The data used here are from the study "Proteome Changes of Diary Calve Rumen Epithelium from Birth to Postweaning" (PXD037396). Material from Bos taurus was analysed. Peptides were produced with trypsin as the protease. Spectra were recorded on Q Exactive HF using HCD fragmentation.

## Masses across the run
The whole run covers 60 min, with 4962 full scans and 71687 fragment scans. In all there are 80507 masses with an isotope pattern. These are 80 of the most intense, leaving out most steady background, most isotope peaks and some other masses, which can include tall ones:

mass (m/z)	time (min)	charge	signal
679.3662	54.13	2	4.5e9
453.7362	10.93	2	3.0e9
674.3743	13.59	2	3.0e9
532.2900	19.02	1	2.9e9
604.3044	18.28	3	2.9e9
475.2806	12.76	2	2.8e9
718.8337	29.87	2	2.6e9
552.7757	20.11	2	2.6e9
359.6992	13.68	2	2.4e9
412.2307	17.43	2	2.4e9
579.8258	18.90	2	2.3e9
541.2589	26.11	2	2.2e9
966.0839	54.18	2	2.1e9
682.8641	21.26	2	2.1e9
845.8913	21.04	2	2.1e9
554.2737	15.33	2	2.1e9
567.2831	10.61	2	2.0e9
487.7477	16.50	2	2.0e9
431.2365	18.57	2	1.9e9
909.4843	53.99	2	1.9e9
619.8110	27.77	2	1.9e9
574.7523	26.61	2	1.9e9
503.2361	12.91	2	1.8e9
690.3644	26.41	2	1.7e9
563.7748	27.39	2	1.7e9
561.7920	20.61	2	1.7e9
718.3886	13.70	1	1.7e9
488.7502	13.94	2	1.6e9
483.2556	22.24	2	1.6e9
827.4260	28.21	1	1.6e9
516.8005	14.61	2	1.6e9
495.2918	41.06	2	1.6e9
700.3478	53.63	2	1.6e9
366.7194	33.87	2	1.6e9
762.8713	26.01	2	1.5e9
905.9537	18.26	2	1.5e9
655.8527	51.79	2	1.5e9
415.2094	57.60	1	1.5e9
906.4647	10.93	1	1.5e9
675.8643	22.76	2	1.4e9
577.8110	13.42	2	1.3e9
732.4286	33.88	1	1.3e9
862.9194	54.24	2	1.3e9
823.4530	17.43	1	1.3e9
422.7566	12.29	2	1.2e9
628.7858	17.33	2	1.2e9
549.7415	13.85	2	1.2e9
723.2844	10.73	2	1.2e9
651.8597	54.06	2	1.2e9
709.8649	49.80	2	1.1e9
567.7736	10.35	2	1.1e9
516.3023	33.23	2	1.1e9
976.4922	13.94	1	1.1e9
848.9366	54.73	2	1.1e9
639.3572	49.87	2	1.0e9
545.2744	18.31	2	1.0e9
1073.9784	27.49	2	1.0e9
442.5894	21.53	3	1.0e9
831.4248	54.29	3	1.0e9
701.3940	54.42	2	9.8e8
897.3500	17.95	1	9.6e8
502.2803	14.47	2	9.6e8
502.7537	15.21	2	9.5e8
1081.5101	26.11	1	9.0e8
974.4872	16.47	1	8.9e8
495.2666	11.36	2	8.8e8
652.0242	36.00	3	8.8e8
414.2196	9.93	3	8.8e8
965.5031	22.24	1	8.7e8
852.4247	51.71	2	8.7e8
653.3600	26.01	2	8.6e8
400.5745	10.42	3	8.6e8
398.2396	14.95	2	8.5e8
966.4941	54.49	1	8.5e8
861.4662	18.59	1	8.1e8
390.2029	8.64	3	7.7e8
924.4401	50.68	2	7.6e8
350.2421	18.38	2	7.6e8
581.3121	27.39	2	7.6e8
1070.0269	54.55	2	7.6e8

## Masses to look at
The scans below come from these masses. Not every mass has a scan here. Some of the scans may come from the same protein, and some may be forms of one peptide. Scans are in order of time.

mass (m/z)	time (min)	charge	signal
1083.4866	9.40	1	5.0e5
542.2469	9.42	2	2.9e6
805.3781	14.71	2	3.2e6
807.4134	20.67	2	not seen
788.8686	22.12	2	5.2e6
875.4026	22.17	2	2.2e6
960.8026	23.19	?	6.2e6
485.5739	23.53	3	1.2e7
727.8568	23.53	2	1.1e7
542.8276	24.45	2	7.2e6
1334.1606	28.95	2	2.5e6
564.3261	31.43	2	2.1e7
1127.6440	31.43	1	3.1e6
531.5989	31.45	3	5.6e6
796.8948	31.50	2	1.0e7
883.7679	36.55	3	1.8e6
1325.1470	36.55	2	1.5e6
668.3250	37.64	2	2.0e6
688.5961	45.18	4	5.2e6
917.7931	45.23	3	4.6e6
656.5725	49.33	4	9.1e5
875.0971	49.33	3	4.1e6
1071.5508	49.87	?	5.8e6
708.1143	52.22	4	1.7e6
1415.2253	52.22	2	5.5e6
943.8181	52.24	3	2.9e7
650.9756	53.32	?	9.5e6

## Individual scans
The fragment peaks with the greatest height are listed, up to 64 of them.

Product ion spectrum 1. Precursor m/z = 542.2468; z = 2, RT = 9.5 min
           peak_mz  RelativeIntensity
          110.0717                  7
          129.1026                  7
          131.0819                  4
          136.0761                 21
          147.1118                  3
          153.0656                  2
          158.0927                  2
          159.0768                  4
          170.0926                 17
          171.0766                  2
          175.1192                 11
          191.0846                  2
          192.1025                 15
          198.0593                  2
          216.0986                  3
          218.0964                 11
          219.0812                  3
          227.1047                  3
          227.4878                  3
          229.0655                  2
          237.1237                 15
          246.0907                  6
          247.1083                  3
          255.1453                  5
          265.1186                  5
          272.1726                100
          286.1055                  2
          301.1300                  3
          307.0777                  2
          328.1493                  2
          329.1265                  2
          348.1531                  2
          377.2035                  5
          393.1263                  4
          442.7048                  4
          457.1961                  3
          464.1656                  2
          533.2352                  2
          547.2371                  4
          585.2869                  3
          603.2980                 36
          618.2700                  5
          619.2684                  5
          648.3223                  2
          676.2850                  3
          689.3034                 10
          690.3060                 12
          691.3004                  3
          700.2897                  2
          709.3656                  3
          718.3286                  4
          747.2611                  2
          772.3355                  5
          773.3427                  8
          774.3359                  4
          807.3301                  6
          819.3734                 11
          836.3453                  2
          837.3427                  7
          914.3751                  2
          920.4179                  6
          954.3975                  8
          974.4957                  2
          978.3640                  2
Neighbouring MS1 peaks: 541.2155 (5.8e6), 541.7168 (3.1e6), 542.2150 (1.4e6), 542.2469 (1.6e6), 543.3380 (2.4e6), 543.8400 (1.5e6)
Likeliest peptide: YTTDPETEK (near certain)
Peak labels: y1 (147.11) | y3 (377.20) | y5 (603.30) | y6 (718.33) | y7 (819.37) | y8 (920.42) | b2 (265.12) | y1-H2O (129.10) | y5-H2O (585.29) | b2-H2O (247.11) | b3-H2O (348.15) | a2 (237.12) | precursor-H2O²⁺ (533.24) | PET internal (328.15) | PETE internal (457.20) | imm Y (136.08)
Likely co-fragmented peptide: NMM[Oxidation]AAC[Carbamidomethyl]DPR, 2+, precursor 541.21. Ions: y1 (175.12) | b2 (246.09) | y2 (272.17) | b3 (393.13) | b4 (464.17) | y5 (618.27) | y6 (689.30)

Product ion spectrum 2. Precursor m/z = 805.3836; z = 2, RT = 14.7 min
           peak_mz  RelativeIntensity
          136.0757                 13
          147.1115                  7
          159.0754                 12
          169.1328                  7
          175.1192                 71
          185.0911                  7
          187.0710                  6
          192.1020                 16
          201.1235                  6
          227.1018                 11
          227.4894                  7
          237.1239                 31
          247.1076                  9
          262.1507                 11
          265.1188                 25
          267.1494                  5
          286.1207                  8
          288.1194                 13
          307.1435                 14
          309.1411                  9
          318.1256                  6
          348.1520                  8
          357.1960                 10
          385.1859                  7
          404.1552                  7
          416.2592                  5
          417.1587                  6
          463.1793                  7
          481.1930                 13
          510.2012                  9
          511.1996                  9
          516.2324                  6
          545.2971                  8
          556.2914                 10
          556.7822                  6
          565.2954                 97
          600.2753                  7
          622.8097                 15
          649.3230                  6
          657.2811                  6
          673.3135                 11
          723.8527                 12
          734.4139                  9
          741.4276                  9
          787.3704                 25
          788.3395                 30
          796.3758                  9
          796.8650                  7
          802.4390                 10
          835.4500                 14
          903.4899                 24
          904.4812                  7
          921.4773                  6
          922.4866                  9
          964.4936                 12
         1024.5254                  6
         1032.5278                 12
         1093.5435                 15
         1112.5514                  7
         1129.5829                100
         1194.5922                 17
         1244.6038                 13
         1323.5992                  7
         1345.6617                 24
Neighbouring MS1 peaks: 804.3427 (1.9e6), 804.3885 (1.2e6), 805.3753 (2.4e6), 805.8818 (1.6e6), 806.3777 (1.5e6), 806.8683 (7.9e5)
Compared with scan 1, this peptide measures about 526.27 Da heavier. The peaks in common include that scan's b2. Moved by the same mass: scan 1's y3 to 903.49 (y7 here), y5 to 1129.58 (y9 here), y6 to 1244.60 (y10 here), y7 to 1345.66 (y11 here).
Likeliest peptide: YTTDPETEKELQR (very likely)
Peak labels: y1 (175.12) | y3 (416.26) | y4 (545.30) | y6 (802.44) | y7 (903.49) | y8 (1032.53) | y9 (1129.58) | y9²⁺ (565.30) | y10 (1244.60) | y10²⁺ (622.81) | y11 (1345.66) | y12²⁺ (723.85) | b2 (265.12) | b4 (481.19) | y9-NH3 (1112.55) | y9-H2O²⁺ (556.29) | y9-NH3²⁺ (556.78) | b2-H2O (247.11) | b3-H2O (348.15) | b4-H2O (463.18) | a2 (237.12) | precursor-H2O²⁺ (796.38) | precursor-NH3²⁺ (796.87) | PE internal (227.10) | imm Y (136.08)
Likely co-fragmented peptide: TGEETEETSSSNLVK, 2+, precursor 805.88. Ions: y1 (147.11) | b2 (159.08) | b3 (288.12) | b4 (417.16) | y8 (835.45) | y9 (964.49)

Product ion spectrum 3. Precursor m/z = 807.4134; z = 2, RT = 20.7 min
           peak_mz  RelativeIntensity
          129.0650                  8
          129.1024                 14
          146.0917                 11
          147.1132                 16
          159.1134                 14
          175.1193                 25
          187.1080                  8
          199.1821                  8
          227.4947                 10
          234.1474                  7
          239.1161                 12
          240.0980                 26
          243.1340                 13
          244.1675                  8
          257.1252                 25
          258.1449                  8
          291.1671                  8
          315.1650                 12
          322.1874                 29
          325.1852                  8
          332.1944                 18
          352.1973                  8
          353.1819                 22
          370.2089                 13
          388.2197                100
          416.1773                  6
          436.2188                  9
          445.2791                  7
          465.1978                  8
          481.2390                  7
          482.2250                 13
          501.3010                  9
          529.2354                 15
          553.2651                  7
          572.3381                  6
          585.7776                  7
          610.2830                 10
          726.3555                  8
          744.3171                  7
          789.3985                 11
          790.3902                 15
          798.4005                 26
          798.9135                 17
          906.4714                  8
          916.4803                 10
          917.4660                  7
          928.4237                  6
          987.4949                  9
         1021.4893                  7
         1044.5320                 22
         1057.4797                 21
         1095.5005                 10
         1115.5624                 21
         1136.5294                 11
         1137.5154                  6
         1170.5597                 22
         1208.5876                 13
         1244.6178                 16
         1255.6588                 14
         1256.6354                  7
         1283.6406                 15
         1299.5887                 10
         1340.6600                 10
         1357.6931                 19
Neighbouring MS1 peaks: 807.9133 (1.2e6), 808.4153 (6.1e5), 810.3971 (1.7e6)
Likeliest peptide: QQLEAGASQEALPGSK (near certain)
Peak labels: y1 (147.11) | y2 (234.15) | y3 (291.17) | y4 (388.22) | y5 (501.30) | y6 (572.34) | y9 (916.48) | y10 (987.49) | y11 (1044.53) | y12 (1115.56) | y13 (1244.62) | y14 (1357.69) | b2 (257.13) | b3 (370.21) | y1-H2O (129.10) | y14-NH3 (1340.66) | b2-H2O (239.12) | b2-NH3 (240.10) | b3-H2O (352.20) | b3-NH3 (353.18) | b4-H2O (481.24) | b4-NH3 (482.23) | b5-NH3 (553.27) | b6-NH3 (610.28) | b11-H2O (1095.50) | b12-H2O (1208.59) | precursor-H2O²⁺ (798.40) | AG internal (129.07) | LE internal (243.13) | ASQE internal (416.18)

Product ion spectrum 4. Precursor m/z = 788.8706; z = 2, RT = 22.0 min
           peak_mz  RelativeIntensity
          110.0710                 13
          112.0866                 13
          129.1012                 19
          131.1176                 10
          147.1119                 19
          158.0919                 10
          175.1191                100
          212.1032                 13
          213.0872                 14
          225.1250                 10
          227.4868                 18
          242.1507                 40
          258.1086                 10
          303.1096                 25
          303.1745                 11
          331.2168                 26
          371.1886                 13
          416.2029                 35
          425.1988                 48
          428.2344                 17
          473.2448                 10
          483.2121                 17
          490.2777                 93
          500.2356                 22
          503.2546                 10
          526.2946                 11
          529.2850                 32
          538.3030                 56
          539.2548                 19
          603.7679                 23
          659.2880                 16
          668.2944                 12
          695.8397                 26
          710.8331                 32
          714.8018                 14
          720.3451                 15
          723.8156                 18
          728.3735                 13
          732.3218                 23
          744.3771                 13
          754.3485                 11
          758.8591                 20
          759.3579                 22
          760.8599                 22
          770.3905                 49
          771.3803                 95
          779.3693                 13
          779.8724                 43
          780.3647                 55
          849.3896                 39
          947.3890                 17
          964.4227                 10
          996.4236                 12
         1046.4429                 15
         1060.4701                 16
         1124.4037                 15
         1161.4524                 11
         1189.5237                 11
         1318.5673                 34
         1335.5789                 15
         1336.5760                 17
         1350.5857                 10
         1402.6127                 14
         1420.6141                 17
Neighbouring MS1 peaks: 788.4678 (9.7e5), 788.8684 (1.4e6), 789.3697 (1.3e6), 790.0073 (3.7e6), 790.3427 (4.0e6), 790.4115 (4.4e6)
Likeliest peptide: IQEELDEEMERR (near certain)
Peak labels: y1 (175.12) | y2 (331.22) | y5 (720.35) | y6 (849.39) | y6²⁺ (425.20) | y7 (964.42) | y8²⁺ (539.25) | y9²⁺ (603.77) | y10 (1335.58) | y10²⁺ (668.29) | y11²⁺ (732.32) | b2 (242.15) | b3 (371.19) | b4 (500.24) | b11 (1402.61) | y1-NH3 (158.09) | y7-NH3 (947.39) | y8-NH3 (1060.47) | y9-NH3 (1189.52) | y10-NH3 (1318.57) | y10-H2O²⁺ (659.29) | y11-NH3²⁺ (723.82) | b2-NH3 (225.13) | b4-NH3 (483.21) | precursor-H2O²⁺ (779.87) | precursor-NH3²⁺ (780.36) | QE internal (258.11) | imm R-NH3 (112.09) | y10+i (1336.58)

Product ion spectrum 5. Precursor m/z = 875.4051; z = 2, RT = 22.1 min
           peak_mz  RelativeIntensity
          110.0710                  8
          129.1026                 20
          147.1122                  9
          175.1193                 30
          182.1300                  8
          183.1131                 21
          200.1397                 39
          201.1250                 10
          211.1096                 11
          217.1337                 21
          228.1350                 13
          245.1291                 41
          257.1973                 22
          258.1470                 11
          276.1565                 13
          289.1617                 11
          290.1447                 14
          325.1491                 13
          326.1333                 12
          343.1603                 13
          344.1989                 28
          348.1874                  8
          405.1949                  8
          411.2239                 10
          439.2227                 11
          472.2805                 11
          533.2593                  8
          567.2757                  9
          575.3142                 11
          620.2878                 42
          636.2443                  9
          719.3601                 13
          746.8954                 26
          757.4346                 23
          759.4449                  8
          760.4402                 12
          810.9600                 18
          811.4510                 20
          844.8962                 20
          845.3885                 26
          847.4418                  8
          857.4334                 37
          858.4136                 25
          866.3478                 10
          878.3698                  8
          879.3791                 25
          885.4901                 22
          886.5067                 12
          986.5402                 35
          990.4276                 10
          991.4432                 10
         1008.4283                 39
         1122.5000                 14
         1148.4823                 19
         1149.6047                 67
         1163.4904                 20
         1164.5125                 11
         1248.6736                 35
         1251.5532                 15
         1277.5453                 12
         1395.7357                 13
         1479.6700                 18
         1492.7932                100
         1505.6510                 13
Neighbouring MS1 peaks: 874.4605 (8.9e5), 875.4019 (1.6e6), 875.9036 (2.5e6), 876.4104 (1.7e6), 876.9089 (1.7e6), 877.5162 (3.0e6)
Likeliest peptide: QVDLER[Deamidated]EC[Carbamidomethyl]VSQEEK (very likely)
Peak labels: y1 (147.11) | y2 (276.16) | y3 (405.19) | y4 (533.26) | y5 (620.29) | y6 (719.36) | y7 (879.38) | y8 (1008.43) | b2 (228.14) | b3 (343.16) | y1-H2O (129.10) | y2-H2O (258.15) | y8-H2O (990.43) | y9-NH3 (1148.48) | y10-NH3 (1277.55) | y12-NH3 (1505.65) | b2-NH3 (211.11) | b3-H2O (325.15) | b3-NH3 (326.13) | b4-NH3 (439.22) | b5-H2O (567.28) | a2 (200.14)

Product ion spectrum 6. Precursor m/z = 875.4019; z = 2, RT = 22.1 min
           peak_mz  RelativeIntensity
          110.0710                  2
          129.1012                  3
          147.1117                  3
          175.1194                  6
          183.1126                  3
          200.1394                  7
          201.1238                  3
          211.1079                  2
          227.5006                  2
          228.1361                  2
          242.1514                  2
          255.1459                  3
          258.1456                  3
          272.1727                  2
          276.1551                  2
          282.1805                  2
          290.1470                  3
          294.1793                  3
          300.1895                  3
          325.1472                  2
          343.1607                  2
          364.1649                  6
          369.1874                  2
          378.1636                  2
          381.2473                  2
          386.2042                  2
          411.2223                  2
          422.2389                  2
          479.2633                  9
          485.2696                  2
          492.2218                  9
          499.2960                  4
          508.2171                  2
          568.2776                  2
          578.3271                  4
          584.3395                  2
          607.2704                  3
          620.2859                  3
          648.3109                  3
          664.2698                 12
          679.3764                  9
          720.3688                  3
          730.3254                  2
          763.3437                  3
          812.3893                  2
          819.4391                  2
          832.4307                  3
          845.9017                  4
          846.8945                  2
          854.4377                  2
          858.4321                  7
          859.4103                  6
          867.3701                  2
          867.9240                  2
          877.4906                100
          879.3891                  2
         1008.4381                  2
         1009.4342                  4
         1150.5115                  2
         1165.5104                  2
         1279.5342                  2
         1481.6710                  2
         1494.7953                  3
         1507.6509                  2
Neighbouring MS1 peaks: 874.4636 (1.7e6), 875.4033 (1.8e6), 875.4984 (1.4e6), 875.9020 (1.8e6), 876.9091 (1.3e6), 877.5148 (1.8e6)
Same precursor as scan 5 and at about the same time. Recurring here: that scan's b2, b3, y1, y2, y5, y7 and y8.
Likeliest peptide: QVDLER[Deamidated]EC[Carbamidomethyl]VSQEEK (likely)
Peak labels: y1 (147.11) | y2 (276.16) | y5 (620.29) | y7 (879.39) | y8 (1008.44) | y9 (1165.51) | b2 (228.14) | b3 (343.16) | y1-H2O (129.10) | y2-H2O (258.15) | b2-NH3 (211.11) | b3-H2O (325.15) | a2 (200.14)

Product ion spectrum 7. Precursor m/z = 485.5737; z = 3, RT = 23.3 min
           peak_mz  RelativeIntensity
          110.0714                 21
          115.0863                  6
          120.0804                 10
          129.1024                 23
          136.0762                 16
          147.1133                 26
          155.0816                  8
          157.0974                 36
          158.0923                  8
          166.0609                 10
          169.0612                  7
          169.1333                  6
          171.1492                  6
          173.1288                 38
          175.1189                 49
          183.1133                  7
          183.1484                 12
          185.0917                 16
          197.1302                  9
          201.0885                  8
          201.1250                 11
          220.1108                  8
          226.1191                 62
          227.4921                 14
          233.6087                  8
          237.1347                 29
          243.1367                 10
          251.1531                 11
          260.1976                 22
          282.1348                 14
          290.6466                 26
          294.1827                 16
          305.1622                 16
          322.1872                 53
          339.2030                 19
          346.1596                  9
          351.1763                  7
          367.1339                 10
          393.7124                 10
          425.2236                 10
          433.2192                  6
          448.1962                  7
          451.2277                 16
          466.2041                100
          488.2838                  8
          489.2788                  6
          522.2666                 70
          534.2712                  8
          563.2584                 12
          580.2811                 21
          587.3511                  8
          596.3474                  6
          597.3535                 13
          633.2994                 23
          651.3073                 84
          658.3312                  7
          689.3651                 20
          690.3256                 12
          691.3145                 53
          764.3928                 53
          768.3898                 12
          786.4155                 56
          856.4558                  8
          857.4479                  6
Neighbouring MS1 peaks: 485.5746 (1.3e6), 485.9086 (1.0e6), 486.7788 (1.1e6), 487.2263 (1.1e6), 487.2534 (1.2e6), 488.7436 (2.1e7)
Likeliest peptide: VHNDPQLEAEFR (near certain)
Peak labels: y1 (175.12) | y2 (322.19) | y3 (451.23) | y3²⁺ (226.12) | y4 (522.27) | y5 (651.31) | y6 (764.39) | b2 (237.13) | b3 (351.18) | b4 (466.20) | b4²⁺ (233.61) | b5 (563.26) | b5²⁺ (282.13) | b6 (691.31) | b6²⁺ (346.16) | y1-NH3 (158.09) | y2-NH3 (305.16) | y3-H2O (433.22) | y5-H2O (633.30) | b4-H2O (448.20) | EA internal (201.09) | PQL internal (339.20) | HND internal (367.13) | imm H (110.07) | imm F (120.08)

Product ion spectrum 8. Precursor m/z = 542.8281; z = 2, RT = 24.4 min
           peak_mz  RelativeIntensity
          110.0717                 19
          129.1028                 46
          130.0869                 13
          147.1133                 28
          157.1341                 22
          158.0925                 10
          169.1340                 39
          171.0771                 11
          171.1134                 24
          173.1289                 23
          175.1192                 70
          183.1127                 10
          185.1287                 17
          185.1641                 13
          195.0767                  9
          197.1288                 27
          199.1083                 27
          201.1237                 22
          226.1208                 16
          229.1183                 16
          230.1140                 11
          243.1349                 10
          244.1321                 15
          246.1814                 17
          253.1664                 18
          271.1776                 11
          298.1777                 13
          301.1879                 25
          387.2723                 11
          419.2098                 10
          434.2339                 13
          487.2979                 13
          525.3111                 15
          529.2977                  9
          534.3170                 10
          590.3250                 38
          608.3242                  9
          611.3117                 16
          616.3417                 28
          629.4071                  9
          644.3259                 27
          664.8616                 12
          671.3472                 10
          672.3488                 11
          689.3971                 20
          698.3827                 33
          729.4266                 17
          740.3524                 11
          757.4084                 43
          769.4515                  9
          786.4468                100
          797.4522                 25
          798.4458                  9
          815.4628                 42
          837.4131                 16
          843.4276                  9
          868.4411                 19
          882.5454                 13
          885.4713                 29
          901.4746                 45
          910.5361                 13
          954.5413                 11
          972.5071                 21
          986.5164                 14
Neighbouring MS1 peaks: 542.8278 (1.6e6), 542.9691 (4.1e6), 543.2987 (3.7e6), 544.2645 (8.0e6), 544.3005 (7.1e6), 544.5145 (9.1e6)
Likeliest peptide: LRGELEVLR (near certain)
Peak labels: y1 (175.12) | y3 (387.27) | y7 (815.46) | b6 (698.38) | b7 (797.45) | b8 (910.54) | y1-NH3 (158.09) | y2-NH3 (271.18) | y8-NH3 (954.54) | b2-NH3 (253.17) | a8 (882.55) | precursor-NH3²⁺ (534.32)

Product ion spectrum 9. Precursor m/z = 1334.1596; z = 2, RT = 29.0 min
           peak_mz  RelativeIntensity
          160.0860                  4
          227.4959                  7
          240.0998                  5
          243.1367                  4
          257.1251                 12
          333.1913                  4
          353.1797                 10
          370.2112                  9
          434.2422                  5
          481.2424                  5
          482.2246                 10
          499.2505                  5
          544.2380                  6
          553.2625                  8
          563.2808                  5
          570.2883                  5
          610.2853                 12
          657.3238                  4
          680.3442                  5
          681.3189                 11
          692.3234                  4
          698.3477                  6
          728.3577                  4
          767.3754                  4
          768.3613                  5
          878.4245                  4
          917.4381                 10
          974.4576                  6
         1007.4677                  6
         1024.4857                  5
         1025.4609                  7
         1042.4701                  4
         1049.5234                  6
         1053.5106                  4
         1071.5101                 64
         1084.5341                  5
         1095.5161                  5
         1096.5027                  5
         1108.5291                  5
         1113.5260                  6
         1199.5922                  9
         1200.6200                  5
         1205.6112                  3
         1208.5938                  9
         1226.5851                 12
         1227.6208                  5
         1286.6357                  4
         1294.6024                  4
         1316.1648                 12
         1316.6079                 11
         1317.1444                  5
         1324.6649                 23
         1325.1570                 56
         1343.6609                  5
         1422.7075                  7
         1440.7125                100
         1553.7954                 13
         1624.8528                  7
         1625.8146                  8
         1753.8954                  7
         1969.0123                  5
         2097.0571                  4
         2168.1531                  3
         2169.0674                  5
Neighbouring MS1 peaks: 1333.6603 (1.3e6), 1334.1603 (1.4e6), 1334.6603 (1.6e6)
Likeliest peptide: QQLEAGASQEALPGSKPGPGAEETWK as its M+1 isotope (near certain)
Peak labels: y2 (333.19) | y3 (434.24) | y4 (563.28) | y5 (692.32) | y8 (917.44) | y9 (974.46) | y10 (1071.51) | y11 (1199.59) | y12 (1286.64) | y13 (1343.66) | y14 (1440.71) | y15 (1553.80) | y16 (1624.85) | y17 (1753.90) | y21 (2097.06) | y22²⁺ (1084.53) | y24²⁺ (1205.61) | b2 (257.13) | b3 (370.21) | b4 (499.25) | b5 (570.29) | b7 (698.35) | b10 (1042.47) | b11 (1113.53) | b12 (1226.59) | y10-H2O (1053.51) | y14-H2O (1422.71) | b2-NH3 (240.10) | b3-NH3 (353.18) | b4-H2O (481.24) | b4-NH3 (482.22) | b5-NH3 (553.26) | b6-NH3 (610.29) | b7-H2O (680.34) | b7-NH3 (681.32) | b8-H2O (767.38) | b8-NH3 (768.36) | b10-H2O (1024.49) | b10-NH3 (1025.46) | b11-H2O (1095.52) | b11-NH3 (1096.50) | b12-H2O (1208.59) | b23-NH3²⁺ (1108.53) | precursor-H2O²⁺ (1324.66) | precursor-NH3²⁺ (1325.16)

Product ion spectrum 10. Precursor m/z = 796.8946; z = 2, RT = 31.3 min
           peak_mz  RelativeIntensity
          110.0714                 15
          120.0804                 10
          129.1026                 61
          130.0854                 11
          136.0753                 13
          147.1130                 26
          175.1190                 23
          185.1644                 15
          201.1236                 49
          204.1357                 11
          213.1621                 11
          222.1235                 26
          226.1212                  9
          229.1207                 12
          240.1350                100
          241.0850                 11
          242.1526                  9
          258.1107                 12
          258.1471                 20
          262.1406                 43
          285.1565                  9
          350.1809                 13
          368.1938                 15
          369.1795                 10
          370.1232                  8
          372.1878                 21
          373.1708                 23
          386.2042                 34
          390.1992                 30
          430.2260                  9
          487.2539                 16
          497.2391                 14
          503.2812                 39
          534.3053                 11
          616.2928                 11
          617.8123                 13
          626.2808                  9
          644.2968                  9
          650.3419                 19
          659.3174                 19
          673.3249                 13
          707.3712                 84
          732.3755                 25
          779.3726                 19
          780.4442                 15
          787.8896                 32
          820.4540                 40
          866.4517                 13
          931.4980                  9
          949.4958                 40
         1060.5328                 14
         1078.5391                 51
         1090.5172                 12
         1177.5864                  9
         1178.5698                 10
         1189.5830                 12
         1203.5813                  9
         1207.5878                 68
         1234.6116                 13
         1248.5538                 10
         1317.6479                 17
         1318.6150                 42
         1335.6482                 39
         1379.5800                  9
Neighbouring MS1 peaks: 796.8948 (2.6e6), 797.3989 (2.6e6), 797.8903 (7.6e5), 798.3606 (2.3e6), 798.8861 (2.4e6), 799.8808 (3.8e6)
Likeliest peptide: EKQEEELGFLQDK (near certain)
Peak labels: y1 (147.11) | y2 (262.14) | y3 (390.20) | y4 (503.28) | y5 (650.34) | y6 (707.37) | y7 (820.45) | y8 (949.50) | y9 (1078.54) | y10 (1207.59) | y11 (1335.65) | y12²⁺ (732.38) | b2 (258.15) | b3 (386.20) | b5 (644.30) | b9 (1090.52) | b10 (1203.58) | y1-H2O (129.10) | y1-NH3 (130.09) | y3-H2O (372.19) | y3-NH3 (373.17) | y8-H2O (931.50) | y9-H2O (1060.53) | y10-H2O (1189.58) | y11-H2O (1317.65) | y11-NH3 (1318.62) | y11-H2O²⁺ (659.32) | b2-H2O (240.14) | b3-H2O (368.19) | b3-NH3 (369.18) | b4-H2O (497.24) | b5-H2O (626.28) | a5 (616.29) | precursor-H2O²⁺ (787.89) | LQ internal (242.15) | QE internal (258.11) | imm F (120.08)

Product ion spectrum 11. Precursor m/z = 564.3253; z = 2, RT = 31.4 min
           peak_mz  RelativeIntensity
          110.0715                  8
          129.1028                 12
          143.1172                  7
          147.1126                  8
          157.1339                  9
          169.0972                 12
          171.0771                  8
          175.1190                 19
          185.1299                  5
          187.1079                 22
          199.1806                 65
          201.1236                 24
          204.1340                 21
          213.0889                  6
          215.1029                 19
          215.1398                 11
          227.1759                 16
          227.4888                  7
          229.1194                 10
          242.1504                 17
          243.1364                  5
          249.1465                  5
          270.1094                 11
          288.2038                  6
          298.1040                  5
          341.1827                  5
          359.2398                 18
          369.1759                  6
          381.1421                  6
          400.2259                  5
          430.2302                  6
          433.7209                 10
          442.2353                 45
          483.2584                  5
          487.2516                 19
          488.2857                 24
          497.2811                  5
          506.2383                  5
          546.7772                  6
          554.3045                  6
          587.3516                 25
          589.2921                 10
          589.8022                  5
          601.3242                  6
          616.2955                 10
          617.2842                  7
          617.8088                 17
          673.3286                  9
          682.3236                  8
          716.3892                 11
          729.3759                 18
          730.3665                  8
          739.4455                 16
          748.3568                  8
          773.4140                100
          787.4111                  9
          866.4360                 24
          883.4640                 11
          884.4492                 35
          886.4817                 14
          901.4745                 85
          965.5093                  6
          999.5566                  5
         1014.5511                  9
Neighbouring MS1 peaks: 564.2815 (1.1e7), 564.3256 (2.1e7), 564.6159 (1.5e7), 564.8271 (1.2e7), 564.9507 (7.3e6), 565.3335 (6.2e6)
Likeliest peptide: LLQGEVEALR (near certain)
Peak labels: y1 (175.12) | y2 (288.20) | y3 (359.24) | y4 (488.29) | y5 (587.35) | y6 (716.39) | y7 (773.41) | y8 (901.47) | y9 (1014.55) | b2 (227.18) | y8-H2O (883.46) | y8-NH3 (884.45) | y8-H2O²⁺ (442.24) | a2 (199.18) | AL-CO internal (157.13) | AL internal (185.13) | EV-CO internal (201.12) | EV internal (229.12) | LQ internal (242.15)
Likely co-fragmented peptide: VDIEGPDVHLEGPEGK, 3+, precursor 564.28. Ions: y1 (147.11) | y2 (204.13) | b2 (215.10) | y4 (430.23) | y5 (487.25) | y6 (616.30) | y7 (729.38) | y8 (866.44) | y9 (965.51)

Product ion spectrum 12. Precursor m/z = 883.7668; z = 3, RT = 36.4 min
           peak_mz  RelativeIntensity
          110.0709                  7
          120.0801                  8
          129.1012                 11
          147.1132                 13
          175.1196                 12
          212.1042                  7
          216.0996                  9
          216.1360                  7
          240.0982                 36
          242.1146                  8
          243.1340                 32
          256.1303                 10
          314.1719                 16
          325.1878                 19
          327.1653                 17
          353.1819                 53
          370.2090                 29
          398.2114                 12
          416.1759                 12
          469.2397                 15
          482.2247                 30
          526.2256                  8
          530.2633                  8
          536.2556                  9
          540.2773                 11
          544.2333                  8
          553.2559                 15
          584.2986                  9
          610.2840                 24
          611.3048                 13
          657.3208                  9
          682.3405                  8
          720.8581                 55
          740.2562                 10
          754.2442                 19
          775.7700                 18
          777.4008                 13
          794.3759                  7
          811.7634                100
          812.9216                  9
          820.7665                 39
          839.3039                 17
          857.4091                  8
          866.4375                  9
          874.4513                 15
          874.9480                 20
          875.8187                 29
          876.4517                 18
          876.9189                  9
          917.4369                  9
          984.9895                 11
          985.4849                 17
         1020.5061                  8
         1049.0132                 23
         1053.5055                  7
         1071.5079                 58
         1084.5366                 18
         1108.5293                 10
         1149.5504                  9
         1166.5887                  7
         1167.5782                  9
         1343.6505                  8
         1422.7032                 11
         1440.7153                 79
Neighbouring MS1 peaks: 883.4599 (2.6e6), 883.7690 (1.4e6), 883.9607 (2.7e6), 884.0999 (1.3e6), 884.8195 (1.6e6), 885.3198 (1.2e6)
Likeliest peptide: [Gln->pyro-Glu]-QQLEAGASQEALPGSKPGPGAEETWK (near certain)
Peak labels: y1 (147.11) | y8 (917.44) | y10 (1071.51) | y10²⁺ (536.26) | y13 (1343.65) | y14 (1440.72) | y14²⁺ (720.86) | y15²⁺ (777.40) | y16²⁺ (812.92) | y19²⁺ (984.99) | y20²⁺ (1020.51) | y21²⁺ (1049.01) | y22²⁺ (1084.54) | b2 (240.10) | b3 (353.18) | b4 (482.22) | b5 (553.26) | b6 (610.28) | b23²⁺ (1108.53) | y1-H2O (129.10) | y10-H2O (1053.51) | y14-H2O (1422.70) | a2 (212.10) | a3 (325.19) | SQ internal (216.10) | SK internal (216.14) | PGS internal (242.11) | LE internal (243.13) | LEA internal (314.17) | PGSK internal (370.21) | ASQE internal (416.18) | y19²⁺+i (985.48)

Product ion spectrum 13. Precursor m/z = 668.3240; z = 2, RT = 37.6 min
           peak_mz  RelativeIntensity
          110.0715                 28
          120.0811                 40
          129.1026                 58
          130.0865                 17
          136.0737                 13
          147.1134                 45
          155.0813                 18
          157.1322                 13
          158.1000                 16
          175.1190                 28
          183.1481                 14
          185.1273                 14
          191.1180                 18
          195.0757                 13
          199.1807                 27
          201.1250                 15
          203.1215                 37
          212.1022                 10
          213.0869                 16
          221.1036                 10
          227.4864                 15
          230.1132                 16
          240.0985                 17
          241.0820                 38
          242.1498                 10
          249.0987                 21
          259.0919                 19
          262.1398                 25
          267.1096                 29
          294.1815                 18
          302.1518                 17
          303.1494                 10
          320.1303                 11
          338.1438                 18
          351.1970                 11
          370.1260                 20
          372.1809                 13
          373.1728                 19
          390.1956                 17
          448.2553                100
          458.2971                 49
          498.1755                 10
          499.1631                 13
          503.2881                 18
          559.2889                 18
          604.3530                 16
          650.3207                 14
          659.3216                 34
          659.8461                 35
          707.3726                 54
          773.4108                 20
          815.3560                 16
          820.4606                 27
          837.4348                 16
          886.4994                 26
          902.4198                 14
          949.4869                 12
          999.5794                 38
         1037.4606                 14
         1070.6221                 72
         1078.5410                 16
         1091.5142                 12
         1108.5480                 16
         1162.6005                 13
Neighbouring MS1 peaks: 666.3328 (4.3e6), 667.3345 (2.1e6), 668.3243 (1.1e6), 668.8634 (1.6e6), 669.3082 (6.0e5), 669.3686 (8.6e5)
Relative to scan 10, this peptide measures about 257.14 Da lighter. Recurring here: that scan's y1, y2, y3, y4, y6, y7, y8 and y9.
Likeliest peptide: QEEELGFLQDK (near certain)
Peak labels: y1 (147.11) | y2 (262.14) | y3 (390.20) | y4 (503.29) | y6 (707.37) | y7 (820.46) | y8 (949.49) | y9 (1078.54) | y1-H2O (129.10) | y1-NH3 (130.09) | y3-H2O (372.18) | y3-NH3 (373.17) | b2-H2O (240.10) | b2-NH3 (241.08) | b3-NH3 (370.13) | b4-H2O (498.18) | b4-NH3 (499.16) | b7-H2O (815.36) | a2 (230.11) | precursor-H2O²⁺ (659.32) | imm F (120.08)

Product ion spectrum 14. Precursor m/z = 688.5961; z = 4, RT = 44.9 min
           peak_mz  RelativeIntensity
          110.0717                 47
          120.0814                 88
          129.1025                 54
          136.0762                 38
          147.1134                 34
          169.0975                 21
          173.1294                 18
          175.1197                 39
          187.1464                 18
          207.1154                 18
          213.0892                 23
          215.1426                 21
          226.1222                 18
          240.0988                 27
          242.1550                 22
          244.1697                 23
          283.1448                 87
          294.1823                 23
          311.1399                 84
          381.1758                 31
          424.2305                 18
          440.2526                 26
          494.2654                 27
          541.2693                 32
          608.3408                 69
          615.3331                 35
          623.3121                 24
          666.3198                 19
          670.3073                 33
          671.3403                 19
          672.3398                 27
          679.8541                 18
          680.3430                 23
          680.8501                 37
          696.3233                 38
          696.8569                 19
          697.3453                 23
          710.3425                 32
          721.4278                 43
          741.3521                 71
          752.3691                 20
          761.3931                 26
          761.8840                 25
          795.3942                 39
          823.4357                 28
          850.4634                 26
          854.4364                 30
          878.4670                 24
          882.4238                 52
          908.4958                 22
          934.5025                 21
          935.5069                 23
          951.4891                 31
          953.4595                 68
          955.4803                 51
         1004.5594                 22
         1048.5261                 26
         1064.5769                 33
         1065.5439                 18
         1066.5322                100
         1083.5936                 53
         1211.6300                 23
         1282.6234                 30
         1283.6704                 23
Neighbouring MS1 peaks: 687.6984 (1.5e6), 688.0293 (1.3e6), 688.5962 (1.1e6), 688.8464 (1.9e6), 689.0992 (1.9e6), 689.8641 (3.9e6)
Likeliest peptide: KVPDPALEESFQQAQQTLAEEQHK (near certain)
Peak labels: y1 (147.11) | y4 (541.27) | y5 (670.31) | y6 (741.35) | y7 (854.44) | y8 (955.48) | y11 (1282.62) | b4 (440.25) | b6 (608.34) | b7 (721.43) | b8 (850.46) | b10 (1066.53) | b12²⁺ (671.34) | y1-H2O (129.10) | y9-H2O (1065.54) | y12-H2O²⁺ (696.86) | y12-NH3²⁺ (697.35) | b10-H2O (1048.53) | b14-H2O²⁺ (761.88) | PDPA internal (381.18) | imm H (110.07) | imm F (120.08)

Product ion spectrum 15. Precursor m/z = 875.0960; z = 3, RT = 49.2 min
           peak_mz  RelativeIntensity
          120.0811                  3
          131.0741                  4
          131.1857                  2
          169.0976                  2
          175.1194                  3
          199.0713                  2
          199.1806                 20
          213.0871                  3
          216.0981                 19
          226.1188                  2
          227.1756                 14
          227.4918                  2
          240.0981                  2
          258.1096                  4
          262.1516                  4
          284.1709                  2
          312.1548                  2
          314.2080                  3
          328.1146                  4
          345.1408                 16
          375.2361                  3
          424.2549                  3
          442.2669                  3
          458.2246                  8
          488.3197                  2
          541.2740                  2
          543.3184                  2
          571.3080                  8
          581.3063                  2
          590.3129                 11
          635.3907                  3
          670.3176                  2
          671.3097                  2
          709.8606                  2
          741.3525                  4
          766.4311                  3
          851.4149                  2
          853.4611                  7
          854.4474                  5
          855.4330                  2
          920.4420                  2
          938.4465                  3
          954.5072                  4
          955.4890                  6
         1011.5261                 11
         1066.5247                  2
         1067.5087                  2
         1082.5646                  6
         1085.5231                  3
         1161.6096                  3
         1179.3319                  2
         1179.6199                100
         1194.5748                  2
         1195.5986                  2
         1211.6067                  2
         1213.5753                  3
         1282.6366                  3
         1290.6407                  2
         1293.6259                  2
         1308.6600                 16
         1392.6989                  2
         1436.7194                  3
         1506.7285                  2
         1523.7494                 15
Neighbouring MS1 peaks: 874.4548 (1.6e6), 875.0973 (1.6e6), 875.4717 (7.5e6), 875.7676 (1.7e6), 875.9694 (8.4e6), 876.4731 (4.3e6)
Relative to scan 14, this peptide measures about 128.09 Da lighter. Shared peaks include that scan's y4, y5, y6, y7, y8 and y11. Shifted by that mass: scan 14's b4 to 312.15 (b3 here), b10 to 938.45 (b9 here).
Likeliest peptide: VPDPALEESFQQAQQTLAEEQHK (very likely)
Peak labels: y2 (284.17) | y4 (541.27) | y5 (670.32) | y6 (741.35) | y7 (854.45) | y8 (955.49) | y10 (1211.61) | y11 (1282.64) | b3 (312.15) | b8 (851.41) | b9 (938.45) | b10 (1085.52) | b11 (1213.58) | y9-NH3 (1066.52) | y10-NH3 (1194.57) | y12-H2O (1392.70) | b9-H2O (920.44) | b10-H2O (1067.51) | imm F (120.08)
Likely co-fragmented peptide: IISQEPAGTSMFLLSR, 2+, precursor 875.47. Ions: y1 (175.12) | b2 (227.18) | y2 (262.15) | b3 (314.21) | y3 (375.24) | b4 (442.27) | y4 (488.32) | b5 (571.31) | y5 (635.39) | y6 (766.43) | y7 (853.46) | y8 (954.51) | y9 (1011.53) | y10 (1082.56) | y11 (1179.62) | y12 (1308.66) | y13 (1436.72) | y14 (1523.75)

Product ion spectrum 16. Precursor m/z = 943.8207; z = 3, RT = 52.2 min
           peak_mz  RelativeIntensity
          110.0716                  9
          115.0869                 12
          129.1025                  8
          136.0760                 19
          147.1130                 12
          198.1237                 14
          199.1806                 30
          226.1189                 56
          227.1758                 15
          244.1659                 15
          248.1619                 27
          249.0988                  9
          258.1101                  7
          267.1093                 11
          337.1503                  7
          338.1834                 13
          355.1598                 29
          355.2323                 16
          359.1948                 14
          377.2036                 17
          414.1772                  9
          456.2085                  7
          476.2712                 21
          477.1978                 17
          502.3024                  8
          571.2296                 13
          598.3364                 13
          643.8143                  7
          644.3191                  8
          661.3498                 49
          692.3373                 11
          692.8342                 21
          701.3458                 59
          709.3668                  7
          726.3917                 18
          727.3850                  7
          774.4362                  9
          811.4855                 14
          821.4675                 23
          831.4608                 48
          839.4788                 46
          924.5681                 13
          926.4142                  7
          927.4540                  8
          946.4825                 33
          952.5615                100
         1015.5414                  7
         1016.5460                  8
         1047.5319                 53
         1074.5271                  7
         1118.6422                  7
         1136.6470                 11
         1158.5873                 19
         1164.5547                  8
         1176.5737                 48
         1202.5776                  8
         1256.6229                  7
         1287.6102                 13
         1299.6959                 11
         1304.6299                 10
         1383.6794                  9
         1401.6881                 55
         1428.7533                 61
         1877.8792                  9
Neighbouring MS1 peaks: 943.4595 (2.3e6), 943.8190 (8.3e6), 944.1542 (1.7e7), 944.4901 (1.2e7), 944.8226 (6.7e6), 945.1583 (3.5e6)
Likeliest peptide: LLQFLSHIPSYEPQETDGLGQVETK (near certain)
Peak labels: y1 (147.11) | y2 (248.16) | y3 (377.20) | y4 (476.27) | y6 (661.35) | y7 (774.44) | y8 (831.46) | y9 (946.48) | y10 (1047.53) | y11 (1176.57) | y12 (1304.63) | y13 (1401.69) | y13²⁺ (701.35) | y17 (1877.88) | b2 (227.18) | b3 (355.23) | b4 (502.30) | b7 (839.48) | b8 (952.56) | b10 (1136.65) | b12 (1428.75) | y1-H2O (129.10) | y3-H2O (359.19) | y6-NH3 (644.32) | y12-NH3 (1287.61) | y12-H2O²⁺ (643.81) | y13-H2O (1383.68) | y13-H2O²⁺ (692.34) | y13-NH3²⁺ (692.83) | b7-H2O (821.47) | b10-H2O (1118.64) | a2 (199.18) | a7 (811.49) | a8 (924.57) | PQ-CO internal (198.12) | PQ internal (226.12) | QE internal (258.11) | EPQ-H2O internal (337.15) | LSH internal (338.18) | EPQ internal (355.16) | PQET internal (456.21) | PSYE internal (477.20) | imm H (110.07) | imm Y (136.08)

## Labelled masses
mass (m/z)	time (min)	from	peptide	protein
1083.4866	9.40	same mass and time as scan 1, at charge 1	YTTDPETEK	PPL
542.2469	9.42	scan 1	YTTDPETEK	PPL
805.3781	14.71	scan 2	YTTDPETEKELQR	PPL
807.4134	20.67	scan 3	QQLEAGASQEALPGSK	PPL
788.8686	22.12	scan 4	IQEELDEEMERR	PPL
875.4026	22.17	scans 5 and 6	QVDLER[Deamidated]EC[Carbamidomethyl]VSQEEK	PPL
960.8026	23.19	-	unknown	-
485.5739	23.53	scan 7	VHNDPQLEAEFR	PPL
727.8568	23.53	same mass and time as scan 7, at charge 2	VHNDPQLEAEFR	PPL
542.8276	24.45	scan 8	LRGELEVLR	PPL
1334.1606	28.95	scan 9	QQLEAGASQEALPGSKPGPGAEETWK as its M+1 isotope	PPL
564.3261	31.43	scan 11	LLQGEVEALR	PPL
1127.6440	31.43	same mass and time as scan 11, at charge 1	LLQGEVEALR	PPL
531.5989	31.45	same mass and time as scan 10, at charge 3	EKQEEELGFLQDK	PPL
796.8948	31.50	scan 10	EKQEEELGFLQDK	PPL
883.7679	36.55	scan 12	[Gln->pyro-Glu]-QQLEAGASQEALPGSKPGPGAEETWK	PPL
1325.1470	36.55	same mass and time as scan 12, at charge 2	[Gln->pyro-Glu]-QQLEAGASQEALPGSKPGPGAEETWK	PPL
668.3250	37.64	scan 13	QEEELGFLQDK	PPL
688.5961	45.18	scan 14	KVPDPALEESFQQAQQTLAEEQHK	PPL
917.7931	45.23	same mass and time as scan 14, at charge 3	KVPDPALEESFQQAQQTLAEEQHK	PPL
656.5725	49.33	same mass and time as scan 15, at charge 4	VPDPALEESFQQAQQTLAEEQHK	PPL
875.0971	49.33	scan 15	VPDPALEESFQQAQQTLAEEQHK	PPL
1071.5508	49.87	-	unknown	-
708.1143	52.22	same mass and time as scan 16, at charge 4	LLQFLSHIPSYEPQETDGLGQVETK	PPL
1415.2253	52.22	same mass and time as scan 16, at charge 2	LLQFLSHIPSYEPQETDGLGQVETK	PPL
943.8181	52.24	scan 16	LLQFLSHIPSYEPQETDGLGQVETK	PPL
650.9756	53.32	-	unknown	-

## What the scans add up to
- Scans 1, 2, 3, 4, 5, 7, 8, 9, 10, 11, 12, 13, 14, 15 and 16: 14 peptides of Periplakin (PPL, F1N2K8). These scans cover residues 854-878, 981-1018, 1052-1075, 1078-1087, 1125-1133, 1172-1183, 1197-1209, 1350-1362 and 1434-1447 of its 1871 residues. Scan 6 may belong here too.